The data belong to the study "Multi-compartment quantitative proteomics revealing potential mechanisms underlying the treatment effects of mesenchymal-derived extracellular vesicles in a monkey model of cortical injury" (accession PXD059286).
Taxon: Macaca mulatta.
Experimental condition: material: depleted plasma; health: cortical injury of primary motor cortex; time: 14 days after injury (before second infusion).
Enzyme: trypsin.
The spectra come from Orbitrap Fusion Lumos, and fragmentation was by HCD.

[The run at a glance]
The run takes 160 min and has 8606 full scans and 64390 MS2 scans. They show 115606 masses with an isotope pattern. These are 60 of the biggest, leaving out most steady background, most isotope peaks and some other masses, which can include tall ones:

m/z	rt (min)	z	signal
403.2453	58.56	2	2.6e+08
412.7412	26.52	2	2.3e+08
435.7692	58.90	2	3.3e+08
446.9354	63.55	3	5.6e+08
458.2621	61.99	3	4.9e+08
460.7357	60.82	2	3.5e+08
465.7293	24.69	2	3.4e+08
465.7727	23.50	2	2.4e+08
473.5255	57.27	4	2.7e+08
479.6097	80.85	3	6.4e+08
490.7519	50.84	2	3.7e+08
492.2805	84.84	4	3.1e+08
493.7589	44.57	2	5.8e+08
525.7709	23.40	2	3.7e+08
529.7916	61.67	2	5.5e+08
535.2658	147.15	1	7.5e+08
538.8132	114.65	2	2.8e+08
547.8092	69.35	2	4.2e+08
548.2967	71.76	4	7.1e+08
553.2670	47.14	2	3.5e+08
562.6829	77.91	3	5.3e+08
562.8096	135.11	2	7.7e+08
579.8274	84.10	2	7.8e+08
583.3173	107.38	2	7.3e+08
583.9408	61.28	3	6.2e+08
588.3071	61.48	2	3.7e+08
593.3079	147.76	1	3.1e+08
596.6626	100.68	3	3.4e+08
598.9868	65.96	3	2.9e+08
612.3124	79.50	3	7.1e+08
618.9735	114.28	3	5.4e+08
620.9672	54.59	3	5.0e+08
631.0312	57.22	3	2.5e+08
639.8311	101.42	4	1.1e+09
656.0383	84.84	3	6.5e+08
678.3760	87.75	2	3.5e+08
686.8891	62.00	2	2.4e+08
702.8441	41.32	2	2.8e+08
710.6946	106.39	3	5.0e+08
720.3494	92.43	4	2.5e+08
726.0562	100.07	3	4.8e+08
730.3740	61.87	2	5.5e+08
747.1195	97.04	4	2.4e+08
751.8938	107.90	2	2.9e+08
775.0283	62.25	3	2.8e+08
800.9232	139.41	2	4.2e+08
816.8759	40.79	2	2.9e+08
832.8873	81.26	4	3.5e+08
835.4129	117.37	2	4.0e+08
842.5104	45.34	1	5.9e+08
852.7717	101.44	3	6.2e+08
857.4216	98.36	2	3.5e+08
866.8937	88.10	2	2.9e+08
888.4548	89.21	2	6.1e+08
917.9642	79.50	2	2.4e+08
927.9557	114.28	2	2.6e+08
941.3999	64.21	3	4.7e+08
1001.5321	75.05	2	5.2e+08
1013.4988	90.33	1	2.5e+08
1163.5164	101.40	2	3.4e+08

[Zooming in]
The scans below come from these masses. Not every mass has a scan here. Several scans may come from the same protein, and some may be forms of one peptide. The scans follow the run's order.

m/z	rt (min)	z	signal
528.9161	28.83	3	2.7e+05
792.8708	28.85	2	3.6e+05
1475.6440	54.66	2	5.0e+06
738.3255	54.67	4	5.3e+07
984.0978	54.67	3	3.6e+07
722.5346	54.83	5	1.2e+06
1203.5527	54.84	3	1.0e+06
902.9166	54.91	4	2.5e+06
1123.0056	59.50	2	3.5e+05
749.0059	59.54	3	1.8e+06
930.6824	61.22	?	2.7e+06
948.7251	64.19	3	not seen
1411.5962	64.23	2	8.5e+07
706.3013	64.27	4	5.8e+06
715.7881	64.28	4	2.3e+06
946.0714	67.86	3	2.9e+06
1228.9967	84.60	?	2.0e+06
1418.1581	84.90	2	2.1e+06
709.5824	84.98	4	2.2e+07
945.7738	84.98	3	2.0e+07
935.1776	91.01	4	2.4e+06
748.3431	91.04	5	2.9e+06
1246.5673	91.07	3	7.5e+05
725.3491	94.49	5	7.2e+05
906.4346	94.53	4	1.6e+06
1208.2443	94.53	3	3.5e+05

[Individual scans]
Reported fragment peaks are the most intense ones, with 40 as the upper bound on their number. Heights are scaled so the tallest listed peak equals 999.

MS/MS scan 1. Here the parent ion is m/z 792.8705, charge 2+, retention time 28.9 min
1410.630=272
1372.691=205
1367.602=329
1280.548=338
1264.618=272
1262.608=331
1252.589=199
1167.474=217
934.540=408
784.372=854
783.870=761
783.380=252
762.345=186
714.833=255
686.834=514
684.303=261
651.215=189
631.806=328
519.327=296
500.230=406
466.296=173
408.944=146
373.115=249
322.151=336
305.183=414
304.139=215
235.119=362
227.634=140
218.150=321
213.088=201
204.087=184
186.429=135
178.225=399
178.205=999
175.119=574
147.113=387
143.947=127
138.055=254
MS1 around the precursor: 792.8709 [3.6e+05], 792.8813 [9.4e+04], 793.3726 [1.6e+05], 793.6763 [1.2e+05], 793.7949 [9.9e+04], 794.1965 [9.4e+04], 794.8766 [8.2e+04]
Putative IDs: {"PDC(+57.02)YDTRTSALSAK": "near certain, 99%"}
Source protein: Vitamin D-binding protein (GC, G7MT44)
Ions assigned: y1 (147.113), b2 (213.088), y2 (218.150), y3 (305.183), b3 (373.115), b5 (651.215), b12^2 (684.303), y12^2 (686.834), precursor-H2O^2 (783.870), precursor-H2O^2 iso1 (784.372), y9 (934.540), b10 (1167.474), b11 (1280.548), b12 (1367.602)

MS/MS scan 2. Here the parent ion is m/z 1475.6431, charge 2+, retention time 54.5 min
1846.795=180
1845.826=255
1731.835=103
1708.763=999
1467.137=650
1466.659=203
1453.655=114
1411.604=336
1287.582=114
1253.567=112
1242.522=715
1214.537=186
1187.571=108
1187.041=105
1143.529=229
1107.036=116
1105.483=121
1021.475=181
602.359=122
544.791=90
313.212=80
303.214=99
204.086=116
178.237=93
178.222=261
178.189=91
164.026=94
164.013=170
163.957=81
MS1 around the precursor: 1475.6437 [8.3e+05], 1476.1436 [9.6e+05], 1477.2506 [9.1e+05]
Putative IDs: {"SC(+57.02)ESNSPFPVHPGTAEC(+57.02)C(+57.02)TTEGLERK": "very likely, 90%"}
Source protein: Vitamin D-binding protein (GC, G7MT44)
Ions assigned: y2 (303.214), y5 (602.359), y18^2 (1021.475), b10 (1105.483), y20^2 (1143.529), y21^2 (1187.041), b11 (1242.522), y10 (1253.567), y23^2 (1287.582), y12 (1453.655), precursor-H2O^2 (1466.659), precursor-NH3^2 (1467.137), y15 (1708.763), y16 (1845.826)

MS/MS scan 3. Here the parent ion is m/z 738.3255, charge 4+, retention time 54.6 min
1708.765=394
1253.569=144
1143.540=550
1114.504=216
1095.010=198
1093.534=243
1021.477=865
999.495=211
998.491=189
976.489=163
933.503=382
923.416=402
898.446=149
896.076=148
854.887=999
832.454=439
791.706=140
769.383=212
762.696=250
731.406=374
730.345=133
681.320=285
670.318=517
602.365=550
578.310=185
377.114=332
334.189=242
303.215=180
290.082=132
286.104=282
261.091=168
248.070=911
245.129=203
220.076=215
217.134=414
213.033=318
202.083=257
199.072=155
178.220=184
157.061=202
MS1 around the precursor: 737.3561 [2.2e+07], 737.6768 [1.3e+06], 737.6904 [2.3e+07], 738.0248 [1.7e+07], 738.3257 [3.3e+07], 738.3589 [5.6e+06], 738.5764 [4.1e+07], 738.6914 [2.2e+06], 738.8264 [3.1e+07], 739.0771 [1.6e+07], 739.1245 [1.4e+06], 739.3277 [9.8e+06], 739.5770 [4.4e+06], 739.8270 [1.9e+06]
Same neutral mass as scan 2, at another charge and at about the same time. Recurring here: that scan's y2, y5, y10, y15, y18^2 and y20^2.
Putative IDs: {"SC(+57.02)ESNSPFPVHPGTAEC(+57.02)C(+57.02)TTEGLERK": "near certain, 99%"}
Source protein: Vitamin D-binding protein (GC, G7MT44)
Ions assigned: SN internal (202.083), PF-CO internal (217.134), a2 (220.076), PF internal (245.129), b2 (248.070), C(+57.02)E internal (290.082), y2 (303.215), PVH internal (334.189), b3 (377.114), PFPVH internal (578.310), y5 (602.365), y18^3 (681.320), y19^3 (730.345), y6 (731.406), y20^3 (762.696), y21^3 (791.706), y7 (832.454), y15^2 (854.887), y16^2 (923.416), y8 (933.503), y18^2 (1021.477), y9 (1093.534), y19^2 (1095.010), y20^2 (1143.540), y10 (1253.569), y15 (1708.765)

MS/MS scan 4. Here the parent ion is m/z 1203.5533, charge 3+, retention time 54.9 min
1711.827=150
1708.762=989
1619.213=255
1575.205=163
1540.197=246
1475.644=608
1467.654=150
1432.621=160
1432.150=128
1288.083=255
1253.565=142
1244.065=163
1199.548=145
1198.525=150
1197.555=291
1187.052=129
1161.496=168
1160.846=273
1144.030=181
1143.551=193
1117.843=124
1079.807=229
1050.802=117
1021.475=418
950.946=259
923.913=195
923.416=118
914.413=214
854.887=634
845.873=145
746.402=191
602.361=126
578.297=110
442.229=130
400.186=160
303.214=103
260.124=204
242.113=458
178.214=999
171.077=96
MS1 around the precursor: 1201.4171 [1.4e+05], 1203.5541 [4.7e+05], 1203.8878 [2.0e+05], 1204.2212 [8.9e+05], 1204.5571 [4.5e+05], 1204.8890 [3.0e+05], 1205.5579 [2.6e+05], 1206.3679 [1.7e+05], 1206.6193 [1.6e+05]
Compared with scan 3, the neutral mass is about 658.37 Da heavier. Shared peaks include scan 3's y2, y5, y10, y15, y15^2, y16^2 and y18^2.
Putative IDs: {"TSALSAKSC(+57.02)ESNSPFPVHPGTAEC(+57.02)C(+57.02)TTEGLERK": "very likely, 90%"}
Source protein: Vitamin D-binding protein (GC, G7MT44)
Ions assigned: b2-H2O (171.077), b3-H2O (242.113), b3 (260.124), y2 (303.214), b5-H2O (442.229), y5 (602.361), b8 (746.402), y15-H2O^2 (845.873), y15^2 (854.887), y16-H2O^2 (914.413), y16^2 (923.416), y16^2 iso1 (923.913), b18^2 (950.946), y18^2 (1021.475), y21^2 (1187.052), precursor-H2O^3 (1197.555), y22^2 (1244.065), y10 (1253.565), y26^2 (1475.644), y28^2 (1575.205), y15 (1708.762)

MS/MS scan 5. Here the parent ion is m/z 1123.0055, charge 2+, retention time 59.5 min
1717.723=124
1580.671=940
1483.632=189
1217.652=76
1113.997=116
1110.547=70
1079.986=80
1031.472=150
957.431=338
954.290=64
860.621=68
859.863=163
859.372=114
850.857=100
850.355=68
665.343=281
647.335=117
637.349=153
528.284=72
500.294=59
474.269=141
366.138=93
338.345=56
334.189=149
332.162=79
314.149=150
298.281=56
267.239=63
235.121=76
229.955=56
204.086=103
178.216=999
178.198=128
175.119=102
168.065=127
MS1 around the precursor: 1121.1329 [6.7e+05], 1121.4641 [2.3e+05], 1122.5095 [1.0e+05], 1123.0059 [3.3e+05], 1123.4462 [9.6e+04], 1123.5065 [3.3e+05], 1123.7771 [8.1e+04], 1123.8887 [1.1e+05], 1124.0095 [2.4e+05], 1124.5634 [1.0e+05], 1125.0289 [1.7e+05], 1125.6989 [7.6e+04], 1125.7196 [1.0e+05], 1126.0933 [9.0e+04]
Putative IDs: {"SPFPVHPGTAEC(+57.02)C(+57.02)TTEGLER": "very likely, 90%"}
Source protein: Vitamin D-binding protein (GC, G7MT44)
Ions assigned: y1 (175.119), HP internal (235.121), b3-H2O (314.149), b3 (332.162), PVH internal (334.189), y4 (474.269), b5 (528.284), a6 (637.349), b6-H2O (647.335), b6 (665.343), y15-NH3^2 (850.857), y15^2 (859.372), y17^2 (957.431), precursor-H2O^2 (1113.997), y13 (1483.632), y14 (1580.671), y15 (1717.723)

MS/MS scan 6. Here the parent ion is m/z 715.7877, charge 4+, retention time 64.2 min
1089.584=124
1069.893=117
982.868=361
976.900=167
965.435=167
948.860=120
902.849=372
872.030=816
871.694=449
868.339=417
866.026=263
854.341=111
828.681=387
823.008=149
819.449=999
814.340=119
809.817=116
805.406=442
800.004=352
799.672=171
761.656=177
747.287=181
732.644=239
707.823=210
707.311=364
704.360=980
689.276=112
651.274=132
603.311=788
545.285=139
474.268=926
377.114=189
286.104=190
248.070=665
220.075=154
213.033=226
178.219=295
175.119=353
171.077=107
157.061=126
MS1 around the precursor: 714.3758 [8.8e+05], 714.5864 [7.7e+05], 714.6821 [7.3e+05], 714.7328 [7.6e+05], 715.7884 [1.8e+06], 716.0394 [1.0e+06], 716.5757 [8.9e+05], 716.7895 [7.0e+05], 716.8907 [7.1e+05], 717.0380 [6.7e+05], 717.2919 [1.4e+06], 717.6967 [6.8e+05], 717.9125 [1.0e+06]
Relative to scan 3, this peptide measures about 90.15 Da lighter. The peaks in common include that scan's b2 and b3. Shifted by that mass, divided by the ion's charge: scan 3's y15^2 to 809.817 (y14^2 here), y18^3 to 651.274 (y17^3 here), y20^3 to 732.644 (y19^3 here), y21^3 to 761.656 (y20^3 here).
Putative IDs: {"SC(+57.02)ESNSPFPVHPGTAEC(+57.02)C(+57.02)TTEGLER with a calcium ion in place of two protons (+37.947 Da); the site is not settled": "very likely, 90%"}
Source protein: Vitamin D-binding protein (GC, G7MT44)
Ions assigned: y1 (175.119), a2 (220.075), b2 (248.070), b3 (377.114), y4 (474.268), y5 (603.311), y17^3 (651.274), y6 (704.360), y19^3 (732.644), y20^3 (761.656), y21^3 (799.672), y21^3 iso1 (800.004), y7 (805.406), y14^2 (809.817), y22^3 (828.681), b16^2 (868.339), y23^3 (871.694), y23^3 iso1 (872.030), y8 (965.435), b19-H2O^2 (1069.893)

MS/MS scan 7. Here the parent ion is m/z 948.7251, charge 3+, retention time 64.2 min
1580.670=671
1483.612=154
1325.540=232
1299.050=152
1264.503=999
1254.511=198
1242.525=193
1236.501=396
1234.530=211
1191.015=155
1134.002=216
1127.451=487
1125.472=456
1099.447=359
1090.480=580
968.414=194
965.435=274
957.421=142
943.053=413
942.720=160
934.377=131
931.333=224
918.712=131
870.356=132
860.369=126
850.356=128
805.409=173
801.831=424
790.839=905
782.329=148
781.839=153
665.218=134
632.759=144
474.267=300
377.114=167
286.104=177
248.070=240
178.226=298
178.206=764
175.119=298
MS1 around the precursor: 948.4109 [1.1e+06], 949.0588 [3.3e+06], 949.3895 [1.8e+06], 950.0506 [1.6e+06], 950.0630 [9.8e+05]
Putative IDs: no reliable match

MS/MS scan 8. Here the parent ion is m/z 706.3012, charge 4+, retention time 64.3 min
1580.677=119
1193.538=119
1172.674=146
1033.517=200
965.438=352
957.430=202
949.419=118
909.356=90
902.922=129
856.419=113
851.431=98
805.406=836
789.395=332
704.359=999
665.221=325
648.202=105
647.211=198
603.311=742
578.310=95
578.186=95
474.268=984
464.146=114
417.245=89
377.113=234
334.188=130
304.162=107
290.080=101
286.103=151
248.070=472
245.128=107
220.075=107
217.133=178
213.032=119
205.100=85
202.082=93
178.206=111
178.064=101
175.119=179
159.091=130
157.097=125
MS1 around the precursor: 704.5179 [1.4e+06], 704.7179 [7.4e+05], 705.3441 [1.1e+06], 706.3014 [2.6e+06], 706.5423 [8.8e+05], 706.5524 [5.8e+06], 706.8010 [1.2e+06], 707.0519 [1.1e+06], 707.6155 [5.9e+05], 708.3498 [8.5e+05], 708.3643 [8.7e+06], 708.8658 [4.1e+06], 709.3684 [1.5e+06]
Against scan 6, the neutral mass is about 37.95 Da lighter. Recurring here: that scan's b2, b3, y1, y4, y5, y6, y7 and y8.
Putative IDs: {"SC(+57.02)ESNSPFPVHPGTAEC(+57.02)C(+57.02)TTEGLER": "near certain, 99%"}
Source protein: Vitamin D-binding protein (GC, G7MT44)
Ions assigned: y1 (175.119), SN internal (202.082), PF-CO internal (217.133), a2 (220.075), PF internal (245.128), b2 (248.070), C(+57.02)E internal (290.080), y2 (304.162), PVH internal (334.188), b3 (377.113), y3 (417.245), b4 (464.146), y4 (474.268), b5 (578.186), PFPVH internal (578.310), y5 (603.311), b6-H2O (647.211), b6 (665.221), y6 (704.359), y7 (805.406), y17^2 (957.430), y8 (965.438), y14 (1580.677)

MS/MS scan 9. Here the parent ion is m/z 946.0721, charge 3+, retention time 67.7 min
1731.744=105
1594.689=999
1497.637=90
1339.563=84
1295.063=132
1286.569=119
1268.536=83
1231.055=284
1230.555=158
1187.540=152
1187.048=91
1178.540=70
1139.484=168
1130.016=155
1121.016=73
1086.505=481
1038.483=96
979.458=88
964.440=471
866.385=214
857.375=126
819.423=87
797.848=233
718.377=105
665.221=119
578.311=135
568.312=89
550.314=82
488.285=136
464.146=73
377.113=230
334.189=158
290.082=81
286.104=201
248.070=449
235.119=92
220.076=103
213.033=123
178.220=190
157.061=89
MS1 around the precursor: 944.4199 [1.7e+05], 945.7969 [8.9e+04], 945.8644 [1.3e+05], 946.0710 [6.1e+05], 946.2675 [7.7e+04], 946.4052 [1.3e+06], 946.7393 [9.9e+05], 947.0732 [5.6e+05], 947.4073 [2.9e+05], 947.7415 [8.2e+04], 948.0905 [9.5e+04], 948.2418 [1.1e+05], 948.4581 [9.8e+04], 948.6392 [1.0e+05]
Relative to scan 8, this peptide measures about 14.02 Da heavier. The peaks in common include that scan's b2, b3, b4 and b6. Moved by the same mass: scan 8's y4 to 488.285, y6 to 718.377, y7 to 819.423, y8 to 979.458, y14 to 1594.689.
Putative IDs: {"SC(+57.02)ESNSPFPVHPGTAEC(+57.02)C(+57.02)TTEGLE(+14.02)R": "toss-up, 60%", "SC(+57.02)ESNSPFPVHPGTAEC(+57.02)C(+57.02)TTEGLER(+14.02)": "long shot, 25%"}
The peaks do not settle the modification site.
Source protein: Vitamin D-binding protein (GC, G7MT44)
Ions assigned, taking the likeliest candidate: a2 (220.076), HP internal (235.119), b2 (248.070), C(+57.02)E internal (290.082), PVH internal (334.189), b3 (377.113), b4 (464.146), y4 (488.285), PFPVH internal (578.311), b6 (665.221), y6 (718.377), y14^2 (797.848), y7 (819.423), y15-H2O^2 (857.375), y15^2 (866.385), y17^2 (964.440), y8 (979.458), y19^2 (1086.505), y20-H2O^2 (1121.016), y20^2 (1130.016), y9 (1139.484), y21^2 (1187.048), y21^2 iso1 (1187.540), y22^2 (1230.555), y22^2 iso1 (1231.055), y10 (1268.536), y23-NH3^2 (1286.569), y23^2 (1295.063), b12 (1339.563), b14 (1497.637), y14 (1594.689), y15 (1731.744)

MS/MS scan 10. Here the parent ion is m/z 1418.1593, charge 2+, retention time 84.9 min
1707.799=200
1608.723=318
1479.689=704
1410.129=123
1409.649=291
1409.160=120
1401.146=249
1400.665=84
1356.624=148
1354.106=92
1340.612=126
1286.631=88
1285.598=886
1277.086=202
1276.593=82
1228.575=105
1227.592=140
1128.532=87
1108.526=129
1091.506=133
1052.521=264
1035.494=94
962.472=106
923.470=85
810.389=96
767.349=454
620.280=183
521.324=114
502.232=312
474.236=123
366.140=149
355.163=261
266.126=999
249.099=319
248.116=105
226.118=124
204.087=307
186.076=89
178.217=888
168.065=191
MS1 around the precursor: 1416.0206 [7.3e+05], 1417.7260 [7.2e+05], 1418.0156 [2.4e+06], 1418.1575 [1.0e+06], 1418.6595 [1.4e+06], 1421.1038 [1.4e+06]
Putative IDs: {"HQPQEFPTYVEPTNDEIC(+57.02)EAFRK": "very likely, 90%"}
Source protein: Vitamin D-binding protein (GC, G7MT44)
Ions assigned: QP internal (226.118), b2-H2O (248.116), b2-NH3 (249.099), b2 (266.126), PQE internal (355.163), PQEF internal (502.232), y4 (521.324), b5 (620.280), b6 (767.349), y6 (810.389), y7 (923.470), y8-NH3 (1035.494), y8 (1052.521), y18^2 (1108.526), b9 (1128.532), b10 (1227.592), y20-NH3^2 (1228.575), y21-H2O^2 (1276.593), y21-NH3^2 (1277.086), y21^2 (1285.598), y22-H2O^2 (1340.612), b11 (1356.624), precursor-H2O^2 (1409.160), precursor-NH3^2 (1409.649), y12 (1479.689), y13 (1608.723), y14 (1707.799)

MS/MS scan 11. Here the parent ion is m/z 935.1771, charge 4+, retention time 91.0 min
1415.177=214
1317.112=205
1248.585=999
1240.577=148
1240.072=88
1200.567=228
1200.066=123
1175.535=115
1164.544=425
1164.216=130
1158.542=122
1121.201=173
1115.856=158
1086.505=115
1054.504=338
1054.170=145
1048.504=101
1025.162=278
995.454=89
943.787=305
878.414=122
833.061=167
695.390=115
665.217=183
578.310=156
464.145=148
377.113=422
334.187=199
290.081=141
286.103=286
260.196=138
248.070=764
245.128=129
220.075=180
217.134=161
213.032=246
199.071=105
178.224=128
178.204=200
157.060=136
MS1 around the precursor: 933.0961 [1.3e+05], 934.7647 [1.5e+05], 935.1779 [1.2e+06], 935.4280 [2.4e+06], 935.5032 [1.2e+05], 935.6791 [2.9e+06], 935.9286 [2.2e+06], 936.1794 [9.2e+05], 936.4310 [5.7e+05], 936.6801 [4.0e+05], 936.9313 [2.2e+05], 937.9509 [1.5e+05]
Compared with scan 3, the neutral mass is about 787.41 Da heavier. Shared peaks include that scan's b2 and b3. Moved by the same mass, divided by the ion's charge: that scan's y15^2 to 1248.585 (y22^2 here), y16^2 to 1317.112 (y23^2 here), y18^2 to 1415.177 (y25^2 here), y18^3 to 943.787 (y25^3 here), y20^3 to 1025.162 (y27^3 here).
Putative IDs: {"SC(+57.02)ESNSPFPVHPGTAEC(+57.02)C(+57.02)TTEGLERKLC(+57.02)MAALK": "very likely, 90%"}
Source protein: Vitamin D-binding protein (GC, G7MT44)
Ions assigned: PF-CO internal (217.134), a2 (220.075), PF internal (245.128), b2 (248.070), y2 (260.196), C(+57.02)E internal (290.081), PVH internal (334.187), b3 (377.113), b4 (464.145), PFPVH internal (578.310), b6 (665.217), y12^2 (695.390), y23^3 (878.414), y25^3 (943.787), y27^3 (1025.162), y28^3 (1054.170), y28^3 iso1 (1054.504), y30^3 (1121.201), y31^3 (1164.216), y31^3 iso1 (1164.544), y21^2 (1200.066), y21^2 iso1 (1200.567), y22-NH3^2 (1240.072), y22-NH3^2 iso1 (1240.577), y22^2 (1248.585), y23^2 (1317.112), y25^2 (1415.177)

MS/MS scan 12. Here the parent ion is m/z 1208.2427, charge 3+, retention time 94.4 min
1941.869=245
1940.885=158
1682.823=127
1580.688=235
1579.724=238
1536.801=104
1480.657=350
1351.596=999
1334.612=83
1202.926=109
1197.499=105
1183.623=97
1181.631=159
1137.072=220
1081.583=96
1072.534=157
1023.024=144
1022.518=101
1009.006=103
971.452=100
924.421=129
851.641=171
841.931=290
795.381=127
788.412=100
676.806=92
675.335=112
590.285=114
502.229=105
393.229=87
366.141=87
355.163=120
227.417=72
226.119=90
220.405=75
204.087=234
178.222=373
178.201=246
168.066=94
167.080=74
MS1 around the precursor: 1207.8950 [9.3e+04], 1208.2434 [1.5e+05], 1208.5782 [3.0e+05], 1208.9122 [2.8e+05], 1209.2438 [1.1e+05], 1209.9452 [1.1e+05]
Putative IDs: {"KLC(+57.02)MAALKHQPQEFPTYVEPTNDEIC(+57.02)EAFR": "very likely, 90%"}
Source protein: Vitamin D-binding protein (GC, G7MT44)
Ions assigned: QP internal (226.119), PQE internal (355.163), y3 (393.229), PQEF internal (502.229), PTYVE internal (590.285), b6 (675.335), b7 (788.412), y6 (795.381), b14^2 (841.931), y7 (924.421), b17^2 (1022.518), b17^2 iso1 (1023.024), b10 (1181.631), y11 (1351.596), y12 (1480.657), y13 (1579.724), b14 (1682.823), y16 (1940.885)

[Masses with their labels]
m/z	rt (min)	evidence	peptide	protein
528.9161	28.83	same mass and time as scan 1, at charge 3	PDC(+57.02)YDTRTSALSAK	Vitamin D-binding protein (G7MT44)
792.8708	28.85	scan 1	PDC(+57.02)YDTRTSALSAK	Vitamin D-binding protein (G7MT44)
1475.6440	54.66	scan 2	SC(+57.02)ESNSPFPVHPGTAEC(+57.02)C(+57.02)TTEGLERK	Vitamin D-binding protein (G7MT44)
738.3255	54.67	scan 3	SC(+57.02)ESNSPFPVHPGTAEC(+57.02)C(+57.02)TTEGLERK	Vitamin D-binding protein (G7MT44)
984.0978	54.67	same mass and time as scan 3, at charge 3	SC(+57.02)ESNSPFPVHPGTAEC(+57.02)C(+57.02)TTEGLERK	Vitamin D-binding protein (G7MT44)
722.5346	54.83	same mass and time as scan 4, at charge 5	TSALSAKSC(+57.02)ESNSPFPVHPGTAEC(+57.02)C(+57.02)TTEGLERK	Vitamin D-binding protein (G7MT44)
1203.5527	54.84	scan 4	TSALSAKSC(+57.02)ESNSPFPVHPGTAEC(+57.02)C(+57.02)TTEGLERK	Vitamin D-binding protein (G7MT44)
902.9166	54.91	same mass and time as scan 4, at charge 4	TSALSAKSC(+57.02)ESNSPFPVHPGTAEC(+57.02)C(+57.02)TTEGLERK	Vitamin D-binding protein (G7MT44)
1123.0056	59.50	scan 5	SPFPVHPGTAEC(+57.02)C(+57.02)TTEGLER	Vitamin D-binding protein (G7MT44)
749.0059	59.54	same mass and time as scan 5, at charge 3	SPFPVHPGTAEC(+57.02)C(+57.02)TTEGLER	Vitamin D-binding protein (G7MT44)
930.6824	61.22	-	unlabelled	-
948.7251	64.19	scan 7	unlabelled	-
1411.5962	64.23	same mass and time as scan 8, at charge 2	SC(+57.02)ESNSPFPVHPGTAEC(+57.02)C(+57.02)TTEGLER	Vitamin D-binding protein (G7MT44)
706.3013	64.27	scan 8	SC(+57.02)ESNSPFPVHPGTAEC(+57.02)C(+57.02)TTEGLER	Vitamin D-binding protein (G7MT44)
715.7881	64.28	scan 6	SC(+57.02)ESNSPFPVHPGTAEC(+57.02)C(+57.02)TTEGLER and a calcium ion in place of two protons (+37.947 Da), position not fixed by the fragments	Vitamin D-binding protein (G7MT44)
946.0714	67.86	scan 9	SC(+57.02)ESNSPFPVHPGTAEC(+57.02)C(+57.02)TTEGLE(+14.02)R (site uncertain)	Vitamin D-binding protein (G7MT44)
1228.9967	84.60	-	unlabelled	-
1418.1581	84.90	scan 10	HQPQEFPTYVEPTNDEIC(+57.02)EAFRK	Vitamin D-binding protein (G7MT44)
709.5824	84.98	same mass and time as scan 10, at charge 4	HQPQEFPTYVEPTNDEIC(+57.02)EAFRK	Vitamin D-binding protein (G7MT44)
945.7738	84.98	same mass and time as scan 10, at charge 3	HQPQEFPTYVEPTNDEIC(+57.02)EAFRK	Vitamin D-binding protein (G7MT44)
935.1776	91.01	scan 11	SC(+57.02)ESNSPFPVHPGTAEC(+57.02)C(+57.02)TTEGLERKLC(+57.02)MAALK	Vitamin D-binding protein (G7MT44)
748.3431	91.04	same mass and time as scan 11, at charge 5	SC(+57.02)ESNSPFPVHPGTAEC(+57.02)C(+57.02)TTEGLERKLC(+57.02)MAALK	Vitamin D-binding protein (G7MT44)
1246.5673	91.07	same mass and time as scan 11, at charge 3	SC(+57.02)ESNSPFPVHPGTAEC(+57.02)C(+57.02)TTEGLERKLC(+57.02)MAALK	Vitamin D-binding protein (G7MT44)
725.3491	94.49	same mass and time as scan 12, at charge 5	KLC(+57.02)MAALKHQPQEFPTYVEPTNDEIC(+57.02)EAFR	Vitamin D-binding protein (G7MT44)
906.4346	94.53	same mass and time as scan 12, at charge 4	KLC(+57.02)MAALKHQPQEFPTYVEPTNDEIC(+57.02)EAFR	Vitamin D-binding protein (G7MT44)
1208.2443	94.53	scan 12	KLC(+57.02)MAALKHQPQEFPTYVEPTNDEIC(+57.02)EAFR	Vitamin D-binding protein (G7MT44)

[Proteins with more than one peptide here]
- Scans 1, 2, 3, 4, 5, 6, 8, 9, 10, 11 and 12: 8 peptides of Vitamin D-binding protein (GC, G7MT44). These scans cover residues 97-166 of its 490 residues.